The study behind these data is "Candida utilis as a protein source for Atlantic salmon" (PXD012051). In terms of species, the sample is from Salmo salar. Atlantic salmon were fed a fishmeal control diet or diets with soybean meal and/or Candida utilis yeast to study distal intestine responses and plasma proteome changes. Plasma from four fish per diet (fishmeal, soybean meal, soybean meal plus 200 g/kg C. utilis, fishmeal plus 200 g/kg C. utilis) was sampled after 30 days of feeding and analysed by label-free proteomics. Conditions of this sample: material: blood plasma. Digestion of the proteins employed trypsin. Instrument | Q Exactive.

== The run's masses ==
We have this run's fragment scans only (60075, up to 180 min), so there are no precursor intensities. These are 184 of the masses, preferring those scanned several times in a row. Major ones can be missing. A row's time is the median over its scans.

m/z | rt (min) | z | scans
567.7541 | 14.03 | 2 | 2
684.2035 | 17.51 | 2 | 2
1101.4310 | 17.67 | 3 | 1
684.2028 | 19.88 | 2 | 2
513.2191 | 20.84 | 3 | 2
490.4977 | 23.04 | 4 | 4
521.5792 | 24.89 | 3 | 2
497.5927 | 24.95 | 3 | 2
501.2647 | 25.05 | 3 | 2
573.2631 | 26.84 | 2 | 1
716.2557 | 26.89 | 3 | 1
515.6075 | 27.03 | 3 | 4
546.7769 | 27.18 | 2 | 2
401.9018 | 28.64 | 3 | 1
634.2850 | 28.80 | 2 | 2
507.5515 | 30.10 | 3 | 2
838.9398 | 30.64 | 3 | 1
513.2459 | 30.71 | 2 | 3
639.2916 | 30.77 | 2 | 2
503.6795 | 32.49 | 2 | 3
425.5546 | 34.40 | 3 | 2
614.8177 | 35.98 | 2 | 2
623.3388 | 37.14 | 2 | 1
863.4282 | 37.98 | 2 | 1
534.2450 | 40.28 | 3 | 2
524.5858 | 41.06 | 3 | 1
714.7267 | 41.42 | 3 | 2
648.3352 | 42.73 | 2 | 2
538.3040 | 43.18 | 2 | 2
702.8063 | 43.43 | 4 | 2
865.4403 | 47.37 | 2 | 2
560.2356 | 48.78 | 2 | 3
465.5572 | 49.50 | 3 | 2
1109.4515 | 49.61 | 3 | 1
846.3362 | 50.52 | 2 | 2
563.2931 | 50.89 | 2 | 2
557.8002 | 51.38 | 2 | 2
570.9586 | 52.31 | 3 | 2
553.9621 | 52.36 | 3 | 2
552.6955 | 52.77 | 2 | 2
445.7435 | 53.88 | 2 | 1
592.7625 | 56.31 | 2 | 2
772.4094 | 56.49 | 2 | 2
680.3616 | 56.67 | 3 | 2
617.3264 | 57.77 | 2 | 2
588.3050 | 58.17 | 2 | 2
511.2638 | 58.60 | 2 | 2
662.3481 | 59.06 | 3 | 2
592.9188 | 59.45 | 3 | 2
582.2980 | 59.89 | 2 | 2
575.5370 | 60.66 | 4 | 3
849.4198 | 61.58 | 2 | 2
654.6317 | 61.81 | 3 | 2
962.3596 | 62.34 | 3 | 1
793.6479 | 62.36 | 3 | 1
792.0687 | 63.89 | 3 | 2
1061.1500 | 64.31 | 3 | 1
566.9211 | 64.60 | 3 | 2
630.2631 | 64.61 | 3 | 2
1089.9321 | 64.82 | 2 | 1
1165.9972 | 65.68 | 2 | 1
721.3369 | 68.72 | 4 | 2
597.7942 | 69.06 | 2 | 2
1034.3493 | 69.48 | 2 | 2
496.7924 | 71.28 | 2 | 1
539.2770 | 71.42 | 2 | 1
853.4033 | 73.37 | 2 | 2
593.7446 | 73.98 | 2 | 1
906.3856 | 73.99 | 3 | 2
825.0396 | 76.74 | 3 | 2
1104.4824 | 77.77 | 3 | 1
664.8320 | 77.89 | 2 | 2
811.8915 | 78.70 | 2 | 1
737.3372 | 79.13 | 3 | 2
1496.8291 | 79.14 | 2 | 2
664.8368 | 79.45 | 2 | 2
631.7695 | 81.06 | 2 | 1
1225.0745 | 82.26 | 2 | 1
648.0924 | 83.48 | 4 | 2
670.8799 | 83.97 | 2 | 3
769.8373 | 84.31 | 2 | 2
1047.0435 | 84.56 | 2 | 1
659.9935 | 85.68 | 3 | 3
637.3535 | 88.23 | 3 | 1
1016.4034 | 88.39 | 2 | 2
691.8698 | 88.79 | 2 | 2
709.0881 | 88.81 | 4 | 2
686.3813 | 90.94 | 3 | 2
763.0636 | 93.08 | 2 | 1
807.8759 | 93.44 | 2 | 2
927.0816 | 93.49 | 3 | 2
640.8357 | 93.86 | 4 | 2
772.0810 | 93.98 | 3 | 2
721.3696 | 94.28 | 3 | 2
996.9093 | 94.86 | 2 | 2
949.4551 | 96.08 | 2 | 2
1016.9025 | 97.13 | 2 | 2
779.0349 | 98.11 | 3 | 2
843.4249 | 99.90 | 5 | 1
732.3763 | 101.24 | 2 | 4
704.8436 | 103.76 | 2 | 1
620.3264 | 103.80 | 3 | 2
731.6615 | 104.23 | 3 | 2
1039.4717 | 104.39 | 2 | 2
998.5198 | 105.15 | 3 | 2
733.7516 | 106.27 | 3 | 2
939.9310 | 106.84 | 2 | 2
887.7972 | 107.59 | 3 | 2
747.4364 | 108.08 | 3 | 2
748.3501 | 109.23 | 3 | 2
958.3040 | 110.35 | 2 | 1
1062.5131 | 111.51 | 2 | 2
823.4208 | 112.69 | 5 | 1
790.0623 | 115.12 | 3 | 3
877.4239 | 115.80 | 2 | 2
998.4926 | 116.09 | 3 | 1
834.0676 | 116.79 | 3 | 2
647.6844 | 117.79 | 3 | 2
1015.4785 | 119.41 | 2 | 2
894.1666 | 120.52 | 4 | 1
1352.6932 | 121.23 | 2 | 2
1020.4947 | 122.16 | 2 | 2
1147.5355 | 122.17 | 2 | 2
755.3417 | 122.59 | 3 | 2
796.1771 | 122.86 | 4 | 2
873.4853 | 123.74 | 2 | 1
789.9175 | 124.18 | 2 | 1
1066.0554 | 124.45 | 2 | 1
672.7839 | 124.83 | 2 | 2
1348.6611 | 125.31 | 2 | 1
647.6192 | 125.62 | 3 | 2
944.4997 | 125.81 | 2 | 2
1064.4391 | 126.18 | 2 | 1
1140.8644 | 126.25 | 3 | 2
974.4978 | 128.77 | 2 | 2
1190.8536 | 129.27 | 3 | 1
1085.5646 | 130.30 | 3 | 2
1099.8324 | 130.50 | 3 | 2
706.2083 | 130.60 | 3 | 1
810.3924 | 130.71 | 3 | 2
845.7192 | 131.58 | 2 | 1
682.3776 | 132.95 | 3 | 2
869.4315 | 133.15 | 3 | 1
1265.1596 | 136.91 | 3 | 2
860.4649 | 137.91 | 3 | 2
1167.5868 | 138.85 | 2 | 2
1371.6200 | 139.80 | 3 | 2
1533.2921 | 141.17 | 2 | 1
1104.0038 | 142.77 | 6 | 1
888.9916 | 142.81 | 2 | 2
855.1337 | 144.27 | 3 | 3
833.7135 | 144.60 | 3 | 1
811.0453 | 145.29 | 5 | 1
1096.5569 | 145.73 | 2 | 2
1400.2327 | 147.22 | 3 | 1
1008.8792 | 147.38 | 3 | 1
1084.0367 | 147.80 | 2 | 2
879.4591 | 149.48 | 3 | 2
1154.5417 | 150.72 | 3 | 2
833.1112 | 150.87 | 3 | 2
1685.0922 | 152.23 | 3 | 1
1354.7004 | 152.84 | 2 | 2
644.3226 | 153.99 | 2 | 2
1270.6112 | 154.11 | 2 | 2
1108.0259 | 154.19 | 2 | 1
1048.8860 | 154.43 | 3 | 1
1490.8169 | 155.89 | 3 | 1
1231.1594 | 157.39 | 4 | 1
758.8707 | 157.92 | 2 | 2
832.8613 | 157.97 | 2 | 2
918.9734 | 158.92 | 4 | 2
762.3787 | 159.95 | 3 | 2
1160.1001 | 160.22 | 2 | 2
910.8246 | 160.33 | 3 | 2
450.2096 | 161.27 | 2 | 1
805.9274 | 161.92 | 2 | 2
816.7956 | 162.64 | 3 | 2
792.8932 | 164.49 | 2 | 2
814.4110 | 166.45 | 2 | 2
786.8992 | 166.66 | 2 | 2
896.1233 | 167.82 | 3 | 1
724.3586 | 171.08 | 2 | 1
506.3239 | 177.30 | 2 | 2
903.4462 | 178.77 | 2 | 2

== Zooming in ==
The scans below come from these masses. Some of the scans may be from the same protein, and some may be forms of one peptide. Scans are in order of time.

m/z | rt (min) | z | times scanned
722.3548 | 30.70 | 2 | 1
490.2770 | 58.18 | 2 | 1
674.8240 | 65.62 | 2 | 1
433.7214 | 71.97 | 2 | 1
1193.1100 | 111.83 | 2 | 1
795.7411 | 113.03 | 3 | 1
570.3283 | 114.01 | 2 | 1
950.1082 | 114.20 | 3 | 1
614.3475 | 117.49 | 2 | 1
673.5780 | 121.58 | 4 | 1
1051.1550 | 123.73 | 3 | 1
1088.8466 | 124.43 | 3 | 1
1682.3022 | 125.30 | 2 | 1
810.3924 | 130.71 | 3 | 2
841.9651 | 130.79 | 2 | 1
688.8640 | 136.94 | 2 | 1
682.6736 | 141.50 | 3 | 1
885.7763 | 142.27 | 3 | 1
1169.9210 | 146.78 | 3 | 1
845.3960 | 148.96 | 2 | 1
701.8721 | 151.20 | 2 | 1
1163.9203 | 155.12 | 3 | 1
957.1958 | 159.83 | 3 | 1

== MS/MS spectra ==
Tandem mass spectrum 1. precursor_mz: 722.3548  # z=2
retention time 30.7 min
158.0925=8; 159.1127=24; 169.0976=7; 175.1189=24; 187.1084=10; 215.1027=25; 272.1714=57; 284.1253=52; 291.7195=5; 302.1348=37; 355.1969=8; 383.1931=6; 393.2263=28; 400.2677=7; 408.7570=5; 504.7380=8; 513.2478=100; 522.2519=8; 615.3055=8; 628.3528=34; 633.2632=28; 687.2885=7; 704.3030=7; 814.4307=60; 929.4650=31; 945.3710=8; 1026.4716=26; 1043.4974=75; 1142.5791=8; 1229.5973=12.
Proposed sequence: VDSVNDWNNKPR (confident)
Ions assigned:
158.0925  y1-17
175.1189  y1
187.1084  a2
215.1027  b2
272.1714  y2
284.1253  b3-18
302.1348  b3
383.1931  b4-18
400.2677  y3
513.2478  y8-18^2
522.2519  y8^2
615.3055  y10^2
628.3528  y5
814.4307  y6
929.4650  y7
1026.4716  y8-17
1043.4974  y8
1142.5791  y9
1229.5973  y10

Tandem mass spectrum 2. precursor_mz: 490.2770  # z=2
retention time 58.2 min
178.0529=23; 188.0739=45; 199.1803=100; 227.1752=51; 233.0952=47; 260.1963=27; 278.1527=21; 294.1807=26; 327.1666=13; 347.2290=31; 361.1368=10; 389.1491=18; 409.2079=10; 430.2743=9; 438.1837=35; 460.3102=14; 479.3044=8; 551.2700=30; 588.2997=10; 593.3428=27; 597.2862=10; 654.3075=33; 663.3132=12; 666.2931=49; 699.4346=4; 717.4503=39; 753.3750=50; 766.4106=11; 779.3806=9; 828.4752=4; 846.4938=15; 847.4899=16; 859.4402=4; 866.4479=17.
Proposed sequence: ILVGSTDKF (confident)
Ions assigned:
199.1803  a2
227.1752  b2
294.1807  y2
361.1368  internal-GSTD
409.2079  y3
597.2862  y5
654.3075  y6
753.3750  y7

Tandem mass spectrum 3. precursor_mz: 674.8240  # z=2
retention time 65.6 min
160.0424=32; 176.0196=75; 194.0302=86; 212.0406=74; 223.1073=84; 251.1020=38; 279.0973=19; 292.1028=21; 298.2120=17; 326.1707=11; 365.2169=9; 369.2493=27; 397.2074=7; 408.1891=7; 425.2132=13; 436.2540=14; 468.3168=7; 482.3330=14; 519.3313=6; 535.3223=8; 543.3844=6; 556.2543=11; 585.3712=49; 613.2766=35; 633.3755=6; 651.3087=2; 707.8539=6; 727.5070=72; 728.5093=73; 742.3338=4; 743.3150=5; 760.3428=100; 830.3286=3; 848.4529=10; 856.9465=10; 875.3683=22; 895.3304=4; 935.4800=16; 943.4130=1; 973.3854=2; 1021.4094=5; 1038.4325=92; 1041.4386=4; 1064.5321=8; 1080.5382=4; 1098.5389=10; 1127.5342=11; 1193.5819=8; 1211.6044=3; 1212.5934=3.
Proposed sequence: SYYSSPEVAFAK (fairly confident)
Ions assigned:
223.1073  a2
251.1020  b2
365.2169  y3
436.2540  y4
535.3223  y5
848.4529  y8
935.4800  y9
1080.5382  y10-18
1098.5389  y10

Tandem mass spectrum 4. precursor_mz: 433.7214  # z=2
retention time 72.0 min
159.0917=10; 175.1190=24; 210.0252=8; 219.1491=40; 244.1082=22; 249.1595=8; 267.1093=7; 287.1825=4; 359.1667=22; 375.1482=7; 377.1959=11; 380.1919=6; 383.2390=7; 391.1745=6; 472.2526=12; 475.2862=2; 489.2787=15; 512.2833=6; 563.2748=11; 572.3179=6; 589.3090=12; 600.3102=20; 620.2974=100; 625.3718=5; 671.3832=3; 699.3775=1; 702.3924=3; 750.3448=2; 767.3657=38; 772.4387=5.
Proposed sequence: VFGWMAR (confident)
Ions assigned:
159.0917  Imm-W
175.1190  y1
219.1491  a2
244.1082  internal-GW
375.1482  internal-GWM
377.1959  y3
391.1745  internal-FGW
563.2748  y4
620.2974  y5
750.3448  y6-17
767.3657  y6

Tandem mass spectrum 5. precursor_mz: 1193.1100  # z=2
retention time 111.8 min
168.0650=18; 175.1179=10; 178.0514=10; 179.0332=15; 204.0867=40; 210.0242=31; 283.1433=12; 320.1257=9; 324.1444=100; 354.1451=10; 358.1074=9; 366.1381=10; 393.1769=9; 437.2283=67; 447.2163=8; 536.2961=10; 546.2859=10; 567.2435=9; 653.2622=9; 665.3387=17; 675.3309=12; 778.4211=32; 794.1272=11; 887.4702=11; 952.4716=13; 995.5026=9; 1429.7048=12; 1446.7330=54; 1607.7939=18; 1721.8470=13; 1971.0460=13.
Proposed sequence: WHLVEISSQGDFVVLEVDGQK (confident)
Ions assigned:
320.1257  internal-GDF
324.1444  b2
437.2283  b3
447.2163  y4
536.2961  b4
546.2859  y5
665.3387  b5
675.3309  y6
778.4211  b6
1607.7939  y15

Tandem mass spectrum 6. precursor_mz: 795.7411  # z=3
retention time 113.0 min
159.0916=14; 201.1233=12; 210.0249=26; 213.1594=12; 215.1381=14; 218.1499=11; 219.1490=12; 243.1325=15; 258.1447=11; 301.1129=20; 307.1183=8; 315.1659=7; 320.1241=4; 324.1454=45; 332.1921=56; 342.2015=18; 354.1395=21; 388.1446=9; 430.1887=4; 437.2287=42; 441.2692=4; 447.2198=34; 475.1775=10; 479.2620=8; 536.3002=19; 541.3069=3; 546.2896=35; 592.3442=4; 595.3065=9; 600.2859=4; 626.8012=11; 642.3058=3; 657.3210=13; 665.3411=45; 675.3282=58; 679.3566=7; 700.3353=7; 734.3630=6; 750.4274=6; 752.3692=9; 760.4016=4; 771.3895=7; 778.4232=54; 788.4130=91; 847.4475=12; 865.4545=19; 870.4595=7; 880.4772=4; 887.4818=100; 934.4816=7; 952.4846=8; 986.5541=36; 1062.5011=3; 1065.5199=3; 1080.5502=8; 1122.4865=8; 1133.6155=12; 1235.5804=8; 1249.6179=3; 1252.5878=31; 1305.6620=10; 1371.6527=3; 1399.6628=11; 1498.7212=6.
Same neutral mass as scan 5, at another charge. Shared peaks include that scan's b2, b3, b4, b5, b6, y4, y5 and y6.
Proposed sequence: WHLVEISSQGDFVVLEVDGQK (confident)
Ions assigned:
159.0916  Imm-W
201.1233  internal-IS
213.1594  internal-LV
215.1381  internal-EI-28
243.1325  internal-EI
258.1447  y2-17
301.1129  internal-QGD
315.1659  y3-17
320.1241  internal-GDF
324.1454  b2
332.1921  y3
342.2015  internal-LVE
388.1446  internal-SQGD
430.1887  y4-17
437.2287  b3
441.2692  internal-VVLE
447.2198  y4
479.2620  internal-HLVE
536.3002  b4
546.2896  y5
626.8012  b11^2
657.3210  y6-18
665.3411  b5
675.3282  y6
700.3353  b12^2
750.4274  a6
752.3692  y14-17^2
771.3895  y7-17
778.4232  b6
788.4130  y7
847.4475  b7-18
865.4545  b7
870.4595  y8-17
887.4818  y8
934.4816  b8-18
952.4846  b8
986.5541  y9
1080.5502  b9
1133.6155  y10
1235.5804  b11-17
1252.5878  b11
1305.6620  y12
1399.6628  b12
1498.7212  b13

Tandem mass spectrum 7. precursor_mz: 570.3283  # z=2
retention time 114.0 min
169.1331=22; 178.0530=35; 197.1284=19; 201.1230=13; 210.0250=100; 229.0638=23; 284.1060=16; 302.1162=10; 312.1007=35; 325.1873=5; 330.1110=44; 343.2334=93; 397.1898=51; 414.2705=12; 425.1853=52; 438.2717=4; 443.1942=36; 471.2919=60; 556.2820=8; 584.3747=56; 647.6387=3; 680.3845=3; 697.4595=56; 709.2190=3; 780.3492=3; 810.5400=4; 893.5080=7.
Proposed sequence: MN[Ammonia-loss]TILLGAPVK (leaning)
Ions assigned:
169.1331  internal-PV-28
197.1284  internal-PV
229.0638  b2
302.1162  a3
312.1007  b3-18
325.1873  internal-GAPV
330.1110  b3
343.2334  y3
414.2705  y4
425.1853  b4-18
443.1942  b4
471.2919  y5
556.2820  b5
584.3747  y6
697.4595  y7
810.5400  y8

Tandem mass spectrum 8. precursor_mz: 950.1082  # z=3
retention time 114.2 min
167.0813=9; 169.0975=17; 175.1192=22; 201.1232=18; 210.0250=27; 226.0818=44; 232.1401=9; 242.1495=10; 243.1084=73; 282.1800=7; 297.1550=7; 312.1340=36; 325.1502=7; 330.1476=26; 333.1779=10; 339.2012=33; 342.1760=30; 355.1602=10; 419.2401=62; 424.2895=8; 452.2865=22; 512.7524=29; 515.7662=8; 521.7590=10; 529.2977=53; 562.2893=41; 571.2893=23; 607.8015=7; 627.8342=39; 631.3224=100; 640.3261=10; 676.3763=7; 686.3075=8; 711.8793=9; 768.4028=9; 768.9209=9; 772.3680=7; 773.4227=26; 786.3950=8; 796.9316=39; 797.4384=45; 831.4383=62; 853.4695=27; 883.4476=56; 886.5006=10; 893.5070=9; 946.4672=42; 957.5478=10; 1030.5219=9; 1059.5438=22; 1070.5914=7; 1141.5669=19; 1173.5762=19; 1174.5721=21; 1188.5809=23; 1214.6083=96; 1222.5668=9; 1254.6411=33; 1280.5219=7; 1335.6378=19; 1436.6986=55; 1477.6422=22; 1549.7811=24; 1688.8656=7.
Proposed sequence: NQVNM[Oxidation]DIDDTHLTFEIDSIPDFPR (confident)
Ions assigned:
175.1192  y1
226.0818  b2-17
243.1084  b2
325.1502  b3-17
342.1760  b3
419.2401  y3
521.7590  y9-17^2
631.3224  y5
831.4383  y7
946.4672  y8
1059.5438  y9
1188.5809  y10
1335.6378  y11
1436.6986  y12
1549.7811  y13

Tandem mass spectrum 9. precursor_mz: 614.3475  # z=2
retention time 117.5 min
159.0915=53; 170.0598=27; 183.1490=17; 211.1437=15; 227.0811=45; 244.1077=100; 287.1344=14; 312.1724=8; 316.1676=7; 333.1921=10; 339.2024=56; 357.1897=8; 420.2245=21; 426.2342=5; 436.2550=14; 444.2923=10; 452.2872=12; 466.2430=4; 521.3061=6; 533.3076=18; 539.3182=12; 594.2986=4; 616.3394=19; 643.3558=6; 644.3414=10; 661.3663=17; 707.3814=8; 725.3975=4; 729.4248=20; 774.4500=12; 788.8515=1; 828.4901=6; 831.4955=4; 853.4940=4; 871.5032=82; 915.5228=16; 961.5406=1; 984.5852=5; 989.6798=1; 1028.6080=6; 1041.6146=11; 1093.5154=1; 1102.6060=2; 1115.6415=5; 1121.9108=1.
Proposed sequence: WGLPLQLSWK (confident)
Ions assigned:
159.0915  Imm-W
183.1490  internal-LP-28
211.1437  internal-LP
244.1077  b2
316.1676  y2-17
333.1921  y2
339.2024  internal-PLQ
357.1897  b3
420.2245  y3
436.2550  y7^2
452.2872  internal-LPLQ
521.3061  y9^2
533.3076  y4
539.3182  internal-PLQLS
643.3558  y5-18
644.3414  y5-17
661.3663  y5
725.3975  internal-PLQLSW
774.4500  y6
853.4940  y7-18
871.5032  y7
984.5852  y8
1041.6146  y9

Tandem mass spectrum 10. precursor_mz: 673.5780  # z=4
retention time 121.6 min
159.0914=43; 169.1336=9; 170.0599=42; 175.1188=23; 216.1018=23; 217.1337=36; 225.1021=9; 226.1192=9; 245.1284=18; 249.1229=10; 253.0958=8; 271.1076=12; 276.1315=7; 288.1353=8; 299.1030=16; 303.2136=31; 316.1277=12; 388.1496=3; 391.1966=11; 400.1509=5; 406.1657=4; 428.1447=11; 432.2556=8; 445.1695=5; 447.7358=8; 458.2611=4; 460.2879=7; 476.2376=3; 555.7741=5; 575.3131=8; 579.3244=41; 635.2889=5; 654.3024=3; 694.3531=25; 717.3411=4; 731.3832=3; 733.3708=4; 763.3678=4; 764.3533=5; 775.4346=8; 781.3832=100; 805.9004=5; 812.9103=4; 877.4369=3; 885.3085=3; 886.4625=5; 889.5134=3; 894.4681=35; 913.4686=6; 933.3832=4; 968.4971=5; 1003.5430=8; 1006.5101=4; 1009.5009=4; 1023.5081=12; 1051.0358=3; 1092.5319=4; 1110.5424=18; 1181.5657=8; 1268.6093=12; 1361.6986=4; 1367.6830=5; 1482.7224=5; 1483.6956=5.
Proposed sequence: WEEFFQTLKDVSASEISDFEKR (confident)
Ions assigned:
159.0914  Imm-W
175.1188  y1
276.1315  internal-FQ
288.1353  a2
303.2136  y2
316.1277  b2
391.1966  y6^2
432.2556  y3
445.1695  b3
447.7358  y7^2
458.2611  internal-TLKD
555.7741  y9^2
579.3244  y4
654.3024  b10-17^2
694.3531  y5
763.3678  y6-18
764.3533  y6-17
781.3832  y6
805.9004  y14^2
877.4369  y7-17
894.4681  y7
1023.5081  y8
1092.5319  y9-18
1110.5424  y9
1268.6093  y11
1367.6830  y12

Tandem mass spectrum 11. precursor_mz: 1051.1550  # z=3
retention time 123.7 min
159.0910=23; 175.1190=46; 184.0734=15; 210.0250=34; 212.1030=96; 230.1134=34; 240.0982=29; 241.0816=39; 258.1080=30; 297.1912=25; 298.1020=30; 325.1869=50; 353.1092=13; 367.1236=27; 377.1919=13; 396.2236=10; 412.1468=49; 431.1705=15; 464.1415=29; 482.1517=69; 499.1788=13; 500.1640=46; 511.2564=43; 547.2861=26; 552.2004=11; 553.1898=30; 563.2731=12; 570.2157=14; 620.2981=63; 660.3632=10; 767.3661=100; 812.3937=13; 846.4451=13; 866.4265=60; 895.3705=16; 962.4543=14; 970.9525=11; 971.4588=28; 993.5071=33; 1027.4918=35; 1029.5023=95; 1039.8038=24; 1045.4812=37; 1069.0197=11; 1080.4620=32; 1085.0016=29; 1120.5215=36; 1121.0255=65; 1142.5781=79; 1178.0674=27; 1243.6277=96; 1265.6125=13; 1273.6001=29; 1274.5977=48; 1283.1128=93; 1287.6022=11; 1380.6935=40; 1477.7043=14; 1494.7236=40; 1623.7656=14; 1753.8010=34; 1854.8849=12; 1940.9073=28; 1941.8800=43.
Relative to scan 4, the neutral mass is about 2285.01 Da heavier. Shared peaks include that scan's y1, y3, y4, y5 and y6.
Proposed sequence: QEGDSAPNIADLSTEENHTLYVFGWMAR (confident)
Ions assigned:
159.0910  Imm-W
175.1190  y1
212.1030  internal-PN
230.1134  a2
240.0982  b2-18
241.0816  b2-17
258.1080  b2
298.1020  b3-17
325.1869  internal-PNI
377.1919  y3
396.2236  internal-APNI
412.1468  b4-18
499.1788  b5-18
500.1640  b5-17
563.2731  y4
570.2157  b6-18
620.2981  y5
767.3661  y6
812.3937  y13^2
866.4265  y7
895.3705  b9-17
962.4543  y16-17^2
970.9525  y16^2
1027.4918  y17^2
1029.5023  y8
1045.4812  precursor-17^3
1080.4620  b11-18
1085.0016  y18^2
1120.5215  y19^2
1121.0255  y19^2 M+1
1142.5781  y9
1243.6277  y10
1273.6001  y22-18^2
1380.6935  y11
1477.7043  y12-17
1494.7236  y12
1623.7656  y13
1940.9073  y16

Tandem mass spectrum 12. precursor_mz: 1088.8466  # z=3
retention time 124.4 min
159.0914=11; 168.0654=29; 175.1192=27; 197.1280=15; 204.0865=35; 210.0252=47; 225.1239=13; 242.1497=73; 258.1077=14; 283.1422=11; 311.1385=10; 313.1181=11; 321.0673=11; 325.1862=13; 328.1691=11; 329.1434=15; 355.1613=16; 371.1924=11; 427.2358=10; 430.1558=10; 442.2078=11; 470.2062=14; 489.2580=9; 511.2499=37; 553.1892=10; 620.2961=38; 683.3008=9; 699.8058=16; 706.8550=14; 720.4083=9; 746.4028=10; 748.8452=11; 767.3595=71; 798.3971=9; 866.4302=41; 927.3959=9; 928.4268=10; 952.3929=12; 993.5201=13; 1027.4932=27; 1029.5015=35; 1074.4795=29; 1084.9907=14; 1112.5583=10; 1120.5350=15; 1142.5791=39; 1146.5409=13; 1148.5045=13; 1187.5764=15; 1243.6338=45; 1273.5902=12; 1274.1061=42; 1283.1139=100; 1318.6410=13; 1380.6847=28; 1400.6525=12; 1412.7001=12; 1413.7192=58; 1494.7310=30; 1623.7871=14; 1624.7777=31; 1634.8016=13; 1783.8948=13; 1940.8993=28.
Compared with scan 11, the neutral mass is about 113.07 Da heavier. Recurring here: that scan's y9, y10, y11, y12, y13, y16, y17^2 and y19^2. Shifted by that mass: scan 11's b2 to 371.1924 (b3 here).
Proposed sequence: LQEGDSAPNIADLSTEENHTLYVFGWMAR (confident)
Ions assigned:
159.0914  Imm-W
175.1192  y1
225.1239  b2-17
242.1497  b2
258.1077  internal-QE
283.1422  internal-APN
325.1862  internal-PNI
371.1924  b3
430.1558  internal-QEGD
511.2499  internal-PNIAD
620.2961  y5
683.3008  b7-18
767.3595  y6
866.4302  y7
1027.4932  y17^2
1029.5015  y8
1120.5350  y19^2
1142.5791  y9
1243.6338  y10
1274.1061  y22-17^2
1380.6847  y11
1494.7310  y12
1623.7871  y13
1940.8993  y16

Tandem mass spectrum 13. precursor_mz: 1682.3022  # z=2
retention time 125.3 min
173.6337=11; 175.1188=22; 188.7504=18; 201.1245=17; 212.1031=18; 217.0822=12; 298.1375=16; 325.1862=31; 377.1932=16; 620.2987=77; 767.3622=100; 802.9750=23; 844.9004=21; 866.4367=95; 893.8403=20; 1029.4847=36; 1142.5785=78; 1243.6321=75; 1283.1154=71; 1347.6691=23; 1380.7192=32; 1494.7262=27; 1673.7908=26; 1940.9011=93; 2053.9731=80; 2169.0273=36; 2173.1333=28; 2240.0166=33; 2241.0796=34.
Compared with scan 12, the neutral mass is about 99.07 Da heavier. The peaks in common include that scan's y5, y6, y7, y8, y9, y10, y12 and y16.
Proposed sequence: VLQEGDSAPNIADLSTEENHTLYVFGWMAR (fairly confident)
Ions assigned:
175.1188  y1
201.1245  internal-LS
212.1031  internal-PN
325.1862  internal-PNI
377.1932  y3
620.2987  y5
767.3622  y6
866.4367  y7
1029.4847  y8
1142.5785  y9
1243.6321  y10
1494.7262  y12
1673.7908  precursor-17^2
1940.9011  y16
2053.9731  y17
2169.0273  y18
2240.0166  y19

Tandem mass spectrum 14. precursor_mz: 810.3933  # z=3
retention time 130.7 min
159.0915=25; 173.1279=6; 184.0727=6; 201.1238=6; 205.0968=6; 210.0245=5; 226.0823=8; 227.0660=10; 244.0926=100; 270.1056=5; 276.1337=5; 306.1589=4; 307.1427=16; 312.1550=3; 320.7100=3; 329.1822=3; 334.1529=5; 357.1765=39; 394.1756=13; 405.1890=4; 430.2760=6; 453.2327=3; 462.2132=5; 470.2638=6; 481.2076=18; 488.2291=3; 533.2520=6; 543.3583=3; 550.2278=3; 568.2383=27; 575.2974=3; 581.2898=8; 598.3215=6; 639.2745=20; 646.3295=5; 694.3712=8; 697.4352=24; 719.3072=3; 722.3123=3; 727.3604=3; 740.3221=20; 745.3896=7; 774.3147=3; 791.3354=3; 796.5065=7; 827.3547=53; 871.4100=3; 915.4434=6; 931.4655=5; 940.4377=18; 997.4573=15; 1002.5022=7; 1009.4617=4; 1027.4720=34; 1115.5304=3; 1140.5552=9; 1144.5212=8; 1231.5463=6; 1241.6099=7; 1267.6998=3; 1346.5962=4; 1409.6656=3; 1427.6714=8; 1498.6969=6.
Proposed sequence: DQILGAFWAGETLSLSTASSSC[Carbamidomethyl]K (confident)
Ions assigned:
159.0915  Imm-W
173.1279  internal-LS-28
201.1238  internal-LS
226.0823  b2-18
227.0660  b2-17
244.0926  b2
276.1337  internal-GAF
306.1589  internal-FW-28
307.1427  y2
329.1822  a3
334.1529  internal-FW
357.1765  b3
394.1756  y3
405.1890  internal-AFW
453.2327  b4-17
462.2132  y9-17^2
470.2638  b4
481.2076  y4
550.2278  y5-18
568.2383  y5
581.2898  b6-17
598.3215  b6
639.2745  y6
722.3123  y7-18
740.3221  y7
745.3896  b7
827.3547  y8
931.4655  b8
940.4377  y9
1002.5022  b9
1009.4617  y10-18
1027.4720  y10
1140.5552  y11
1241.6099  y12
1409.6656  y14-18
1427.6714  y14
1498.6969  y15

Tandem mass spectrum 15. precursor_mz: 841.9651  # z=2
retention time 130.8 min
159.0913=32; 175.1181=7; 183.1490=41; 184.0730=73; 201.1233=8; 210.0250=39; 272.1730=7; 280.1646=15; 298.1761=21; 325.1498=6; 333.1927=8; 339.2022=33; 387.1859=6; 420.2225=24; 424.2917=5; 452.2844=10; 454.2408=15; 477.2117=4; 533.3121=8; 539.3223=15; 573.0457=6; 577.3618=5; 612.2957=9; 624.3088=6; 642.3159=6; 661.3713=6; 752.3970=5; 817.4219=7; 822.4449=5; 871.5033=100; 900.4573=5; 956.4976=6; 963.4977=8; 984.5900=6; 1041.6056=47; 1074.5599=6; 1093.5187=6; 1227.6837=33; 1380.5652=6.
Compared with scan 9, this peptide measures about 455.24 Da heavier. The peaks in common include that scan's y2, y3, y4, y5, y7, y8 and y9.
Proposed sequence: SASPLWGLPLQLSWK (confident)
Ions assigned:
159.0913  Imm-W
201.1233  internal-LS
280.1646  internal-SPL-18
298.1761  internal-SPL
325.1498  b4-18
333.1927  y2
339.2022  internal-PLQ
420.2225  y3
452.2844  internal-LPLQ
533.3121  y4
539.3223  internal-PLQLS
624.3088  b6-18
642.3159  b6
661.3713  y5
871.5033  y7
984.5900  y8
1041.6056  y9
1227.6837  y10

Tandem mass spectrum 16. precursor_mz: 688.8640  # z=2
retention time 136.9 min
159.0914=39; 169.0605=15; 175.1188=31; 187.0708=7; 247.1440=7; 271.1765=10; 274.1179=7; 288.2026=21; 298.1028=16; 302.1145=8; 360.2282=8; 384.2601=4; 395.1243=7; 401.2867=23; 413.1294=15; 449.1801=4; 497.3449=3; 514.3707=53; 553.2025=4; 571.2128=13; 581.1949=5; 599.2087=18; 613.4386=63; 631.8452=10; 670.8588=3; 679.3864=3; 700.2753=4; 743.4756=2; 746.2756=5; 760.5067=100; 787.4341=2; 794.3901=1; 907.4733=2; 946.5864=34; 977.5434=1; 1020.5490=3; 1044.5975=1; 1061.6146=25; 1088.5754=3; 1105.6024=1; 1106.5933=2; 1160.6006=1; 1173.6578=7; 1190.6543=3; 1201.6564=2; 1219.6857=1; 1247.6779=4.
Proposed sequence: EGEDWFVLILR (confident)
Ions assigned:
159.0914  Imm-W
169.0605  b2-18
175.1188  y1
187.0708  b2
247.1440  internal-FV
271.1765  y2-17
274.1179  internal-DW-28
288.2026  y2
298.1028  b3-18
302.1145  internal-DW
360.2282  internal-FVL
384.2601  y3-17
401.2867  y3
413.1294  b4-18
449.1801  internal-DWF
497.3449  y4-17
514.3707  y4
599.2087  b5-18
613.4386  y5
743.4756  y6-17
746.2756  b6-18
760.5067  y6
946.5864  y7
1061.6146  y8
1190.6543  y9
1247.6779  y10

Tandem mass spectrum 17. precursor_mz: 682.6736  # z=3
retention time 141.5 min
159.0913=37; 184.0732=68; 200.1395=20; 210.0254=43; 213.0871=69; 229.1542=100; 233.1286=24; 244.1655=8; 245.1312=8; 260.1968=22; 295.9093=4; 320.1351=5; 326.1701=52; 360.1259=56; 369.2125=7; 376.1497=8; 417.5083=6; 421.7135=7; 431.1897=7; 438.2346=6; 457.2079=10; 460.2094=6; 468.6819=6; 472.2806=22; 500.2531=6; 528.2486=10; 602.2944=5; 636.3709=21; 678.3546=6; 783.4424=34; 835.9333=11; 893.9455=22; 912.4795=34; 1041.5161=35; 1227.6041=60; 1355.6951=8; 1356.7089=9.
Proposed sequence: YPDLMAKWEEFFQTLK (confident)
Ions assigned:
159.0913  Imm-W
233.1286  a2
260.1968  y2
326.1701  internal-PDL
376.1497  b3
457.2079  internal-PDLM
472.2806  y4-17
528.2486  internal-PDLMA
636.3709  y5
678.3546  y10^2
783.4424  y6
835.9333  y13^2
912.4795  y7
1041.5161  y8
1227.6041  y9
1355.6951  y10
1356.7089  y10 M+1

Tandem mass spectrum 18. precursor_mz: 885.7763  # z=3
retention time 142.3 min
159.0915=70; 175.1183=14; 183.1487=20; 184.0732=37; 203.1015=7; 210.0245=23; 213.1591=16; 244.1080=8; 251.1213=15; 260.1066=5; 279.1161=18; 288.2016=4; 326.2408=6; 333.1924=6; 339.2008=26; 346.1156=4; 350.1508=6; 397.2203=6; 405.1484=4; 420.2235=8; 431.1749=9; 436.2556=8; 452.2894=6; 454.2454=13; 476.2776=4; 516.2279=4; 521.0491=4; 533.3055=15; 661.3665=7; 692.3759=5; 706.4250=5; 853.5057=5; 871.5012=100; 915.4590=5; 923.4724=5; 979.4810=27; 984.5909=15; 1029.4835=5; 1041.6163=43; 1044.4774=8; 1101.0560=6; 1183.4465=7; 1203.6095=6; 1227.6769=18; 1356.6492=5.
Proposed sequence: FMASM[Oxidation]GTNDSASPLWGLPLQLSWK selected as M+2 (leaning) or FMASM[Oxidation]GTN[Deamidated]DSASPLWGLPLQLSWK selected as M+1 (doubtful)
Deamidation and a 13C precursor both add about 1 Da.
Ions assigned (first sequence):
159.0915  Imm-W
244.1080  internal-WG
251.1213  a2
279.1161  b2
333.1924  y2
339.2008  internal-PLQ
350.1508  b3
397.2203  internal-PLW
420.2235  y3
436.2556  y7^2
452.2894  internal-LPLQ
454.2454  internal-PLWG
533.3055  y4
661.3665  y5
871.5012  y7
984.5909  y8
1041.6163  y9
1227.6769  y10

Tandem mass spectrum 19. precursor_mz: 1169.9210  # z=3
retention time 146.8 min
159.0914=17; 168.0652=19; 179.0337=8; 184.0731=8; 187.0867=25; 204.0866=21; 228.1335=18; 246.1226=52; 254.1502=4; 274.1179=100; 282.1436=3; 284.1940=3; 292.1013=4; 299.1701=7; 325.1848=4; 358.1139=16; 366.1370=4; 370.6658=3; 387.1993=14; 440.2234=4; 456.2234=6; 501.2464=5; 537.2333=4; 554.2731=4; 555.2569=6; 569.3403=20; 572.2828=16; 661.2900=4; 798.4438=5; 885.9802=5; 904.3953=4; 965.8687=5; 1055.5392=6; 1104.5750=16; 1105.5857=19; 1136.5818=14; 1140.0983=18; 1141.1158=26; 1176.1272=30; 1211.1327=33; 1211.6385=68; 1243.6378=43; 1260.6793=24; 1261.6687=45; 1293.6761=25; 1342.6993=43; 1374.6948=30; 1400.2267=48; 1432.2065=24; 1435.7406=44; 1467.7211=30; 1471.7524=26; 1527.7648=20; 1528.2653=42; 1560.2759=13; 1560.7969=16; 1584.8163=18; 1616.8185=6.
Proposed sequence: SWLNAADYVAAAYFQSSLNN[Deamidated]SVLFM[Oxidation]RPLPSR selected as M+2 (tentative) or SWLNAADYVAAAYFQSSLN[Deamidated]NSVLFM[Oxidation]RPLPSR selected as M+2 (doubtful) or SWLNAADYVAAAYFQ[Deamidated]SSLNNSVLFM[Oxidation]RPLPSR selected as M+2 (doubtful)
Ions assigned (first sequence):
159.0914  Imm-W
228.1335  y4-17^2
246.1226  a2
274.1179  b2
299.1701  internal-LNA
387.1993  b3
501.2464  b4
554.2731  b5-18
555.2569  b5-17
569.3403  y5
572.2828  b5
904.3953  b8-17
1055.5392  y18^2
1243.6378  y22^2
1342.6993  y24-64^2
1374.6948  y24^2
1432.2065  y25^2
1467.7211  y26^2
1528.2653  y28-64^2
1560.2759  y28^2
1584.8163  y29-64^2
1616.8185  y29^2

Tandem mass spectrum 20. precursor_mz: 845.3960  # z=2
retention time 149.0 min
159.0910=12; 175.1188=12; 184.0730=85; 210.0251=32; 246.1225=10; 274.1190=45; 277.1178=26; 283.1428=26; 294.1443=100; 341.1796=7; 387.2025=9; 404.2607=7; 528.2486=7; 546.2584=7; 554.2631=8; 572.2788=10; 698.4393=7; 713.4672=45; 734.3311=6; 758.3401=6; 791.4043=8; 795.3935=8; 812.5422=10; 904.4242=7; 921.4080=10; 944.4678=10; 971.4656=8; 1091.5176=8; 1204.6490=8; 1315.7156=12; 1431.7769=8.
Proposed sequence: SWLNAADYVAAAYFQ (confident)
Ions assigned:
159.0910  Imm-W
246.1225  a2
274.1190  b2
277.1178  y2-17
294.1443  y2
387.2025  b3
528.2486  y4
554.2631  b5-18
572.2788  b5
758.3401  b7
921.4080  b8
1091.5176  b10

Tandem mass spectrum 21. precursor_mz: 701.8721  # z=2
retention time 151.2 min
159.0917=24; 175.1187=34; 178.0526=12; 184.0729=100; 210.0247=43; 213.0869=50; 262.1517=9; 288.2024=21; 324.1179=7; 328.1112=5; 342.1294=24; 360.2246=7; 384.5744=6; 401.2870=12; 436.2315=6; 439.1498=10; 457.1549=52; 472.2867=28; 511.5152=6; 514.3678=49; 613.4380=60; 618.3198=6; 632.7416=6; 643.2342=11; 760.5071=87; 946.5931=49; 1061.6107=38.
Against scan 16, this peptide measures about 26.02 Da heavier. The peaks in common include that scan's y1, y2, y3, y4, y5, y6, y7 and y8. Shifted by that mass: that scan's b2 to 213.0869.
Proposed sequence: [Delta:H(2)C(2)]-EGEDWFVLILR (fairly confident)
Ions assigned:
159.0917  Imm-W
175.1187  y1
213.0869  b2
288.2024  y2
324.1179  b3-18
342.1294  b3
360.2246  internal-FVL
401.2870  y3
439.1498  b4-18
457.1549  b4
514.3678  y4
613.4380  y5
643.2342  b5
760.5071  y6
946.5931  y7
1061.6107  y8

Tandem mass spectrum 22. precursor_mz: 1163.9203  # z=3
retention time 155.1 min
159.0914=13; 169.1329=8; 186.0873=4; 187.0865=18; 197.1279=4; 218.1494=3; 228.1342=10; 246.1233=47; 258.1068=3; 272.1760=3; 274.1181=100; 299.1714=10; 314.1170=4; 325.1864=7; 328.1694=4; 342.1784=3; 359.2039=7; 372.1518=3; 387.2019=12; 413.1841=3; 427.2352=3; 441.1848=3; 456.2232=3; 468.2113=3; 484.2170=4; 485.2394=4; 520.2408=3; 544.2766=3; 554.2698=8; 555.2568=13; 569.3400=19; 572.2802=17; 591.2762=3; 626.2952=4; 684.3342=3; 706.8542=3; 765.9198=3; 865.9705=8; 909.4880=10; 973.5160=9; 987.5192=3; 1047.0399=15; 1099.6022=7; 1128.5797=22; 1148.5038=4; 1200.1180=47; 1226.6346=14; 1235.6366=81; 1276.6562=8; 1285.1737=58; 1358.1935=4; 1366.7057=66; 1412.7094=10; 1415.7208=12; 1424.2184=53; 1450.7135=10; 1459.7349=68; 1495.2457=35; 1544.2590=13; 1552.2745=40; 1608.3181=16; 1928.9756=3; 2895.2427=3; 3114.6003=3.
Proposed sequence: no reliable match

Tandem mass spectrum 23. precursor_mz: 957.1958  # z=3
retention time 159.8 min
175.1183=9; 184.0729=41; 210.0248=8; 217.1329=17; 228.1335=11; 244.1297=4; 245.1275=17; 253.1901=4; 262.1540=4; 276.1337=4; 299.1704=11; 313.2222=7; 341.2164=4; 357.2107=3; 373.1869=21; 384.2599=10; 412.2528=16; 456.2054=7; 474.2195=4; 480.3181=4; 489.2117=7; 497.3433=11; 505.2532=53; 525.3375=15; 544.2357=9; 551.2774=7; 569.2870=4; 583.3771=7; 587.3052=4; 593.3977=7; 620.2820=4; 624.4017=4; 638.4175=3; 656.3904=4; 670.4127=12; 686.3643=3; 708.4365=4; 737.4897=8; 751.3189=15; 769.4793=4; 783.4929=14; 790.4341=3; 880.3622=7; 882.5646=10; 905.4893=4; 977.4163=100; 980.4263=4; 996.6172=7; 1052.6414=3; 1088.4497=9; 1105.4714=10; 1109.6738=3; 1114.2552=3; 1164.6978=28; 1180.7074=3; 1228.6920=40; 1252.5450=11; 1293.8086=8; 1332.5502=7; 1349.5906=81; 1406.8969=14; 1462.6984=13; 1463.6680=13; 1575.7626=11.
Proposed sequence: LALGGILVSLDKLLLPFQPEMDGC[Carbamidomethyl]IR selected as M+1 (confident)
Ions assigned:
175.1183  y1
217.1329  internal-PF-28
228.1335  internal-LGG
244.1297  internal-DK
245.1275  internal-PF
276.1337  internal-FQ
299.1704  internal-ALGG
341.2164  internal-LGGI
357.2107  internal-LDK
373.1869  internal-PFQ
384.2599  a5
412.2528  b5
489.2117  y8^2
497.3433  a6
505.2532  y4
525.3375  b6
544.2357  y9-18^2
620.2820  y5
638.4175  b7
737.4897  b8
751.3189  y6
880.3622  y7
977.4163  y8
1052.6414  b11
1088.4497  y9-17
1105.4714  y9
1252.5450  y10
1293.8086  b13
1349.5906  y11
1406.8969  b14
1575.7626  y13

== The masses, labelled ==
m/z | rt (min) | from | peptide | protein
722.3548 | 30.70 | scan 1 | VDSVNDWNNKPR | Vascular cell adhesion protein 1-like isoform X1 (A0ABM3CJ42)
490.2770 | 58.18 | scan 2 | ILVGSTDKF | Protein LEG1 homolog (A0A1S3S853)
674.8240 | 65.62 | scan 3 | SYYSSPEVAFAK | Protein LEG1 homolog (A0A1S3S853)
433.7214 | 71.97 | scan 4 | VFGWMAR | Protein LEG1 homolog (A0A1S3S853)
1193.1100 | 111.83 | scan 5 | WHLVEISSQGDFVVLEVDGQK | shbg
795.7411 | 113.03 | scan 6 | WHLVEISSQGDFVVLEVDGQK | shbg
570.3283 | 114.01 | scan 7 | MN[Ammonia-loss]TILLGAPVK (uncertain) | Protein LEG1 homolog (A0A1S3S853), if the peptide is right
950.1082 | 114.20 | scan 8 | NQVNM[Oxidation]DIDDTHLTFEIDSIPDFPR | shbg
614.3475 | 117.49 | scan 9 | WGLPLQLSWK | Protein LEG1 homolog (A0A1S3S853)
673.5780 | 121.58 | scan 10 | WEEFFQTLKDVSASEISDFEKR | Protein LEG1 homolog (A0A1S3S853)
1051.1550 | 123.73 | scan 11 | QEGDSAPNIADLSTEENHTLYVFGWMAR | Protein LEG1 homolog (A0A1S3S853)
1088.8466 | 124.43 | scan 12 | LQEGDSAPNIADLSTEENHTLYVFGWMAR | Protein LEG1 homolog (A0A1S3S853)
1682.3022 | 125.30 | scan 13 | VLQEGDSAPNIADLSTEENHTLYVFGWMAR | Protein LEG1 homolog (A0A1S3S853)
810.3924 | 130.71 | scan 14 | DQILGAFWAGETLSLSTASSSC[Carbamidomethyl]K | Protein LEG1 homolog (A0A1S3S853)
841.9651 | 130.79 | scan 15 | SASPLWGLPLQLSWK | Protein LEG1 homolog (A0A1S3S853)
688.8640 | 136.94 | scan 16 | EGEDWFVLILR | shbg
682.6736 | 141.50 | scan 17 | YPDLMAKWEEFFQTLK | Protein LEG1 homolog (A0A1S3S853)
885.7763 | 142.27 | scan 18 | FMASM[Oxidation]GTNDSASPLWGLPLQLSWK selected as M+2 (uncertain) | Protein LEG1 homolog (A0A1S3S853)
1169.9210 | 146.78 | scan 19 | SWLNAADYVAAAYFQSSLNN[Deamidated]SVLFM[Oxidation]RPLPSR selected as M+2 (uncertain) | Protein LEG1 homolog (A0A1S3S853)
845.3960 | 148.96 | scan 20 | SWLNAADYVAAAYFQ | Protein LEG1 homolog (A0A1S3S853)
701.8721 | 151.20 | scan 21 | [Delta:H(2)C(2)]-EGEDWFVLILR | shbg
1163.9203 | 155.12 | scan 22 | unassigned | -
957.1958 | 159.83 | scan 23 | LALGGILVSLDKLLLPFQPEMDGC[Carbamidomethyl]IR selected as M+1 | shbg

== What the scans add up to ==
- Scans 2, 3, 4, 9, 10, 11, 12, 13, 14, 15, 17, 18, 19 and 20: 14 peptides of Protein LEG1 homolog (LOC106607754, A0A1S3S853). These scans cover residues 64-95, 176-227 and 231-303 of its 363 residues. Scan 7 may belong here too.
- Scans 5, 6, 8, 16, 21 and 23: 4 peptides of Sex hormone-binding globulin (shbg, A0A1S3N6W1). These scans cover residues 90-100, 128-148, 169-194 and 313-336 of its 397 residues.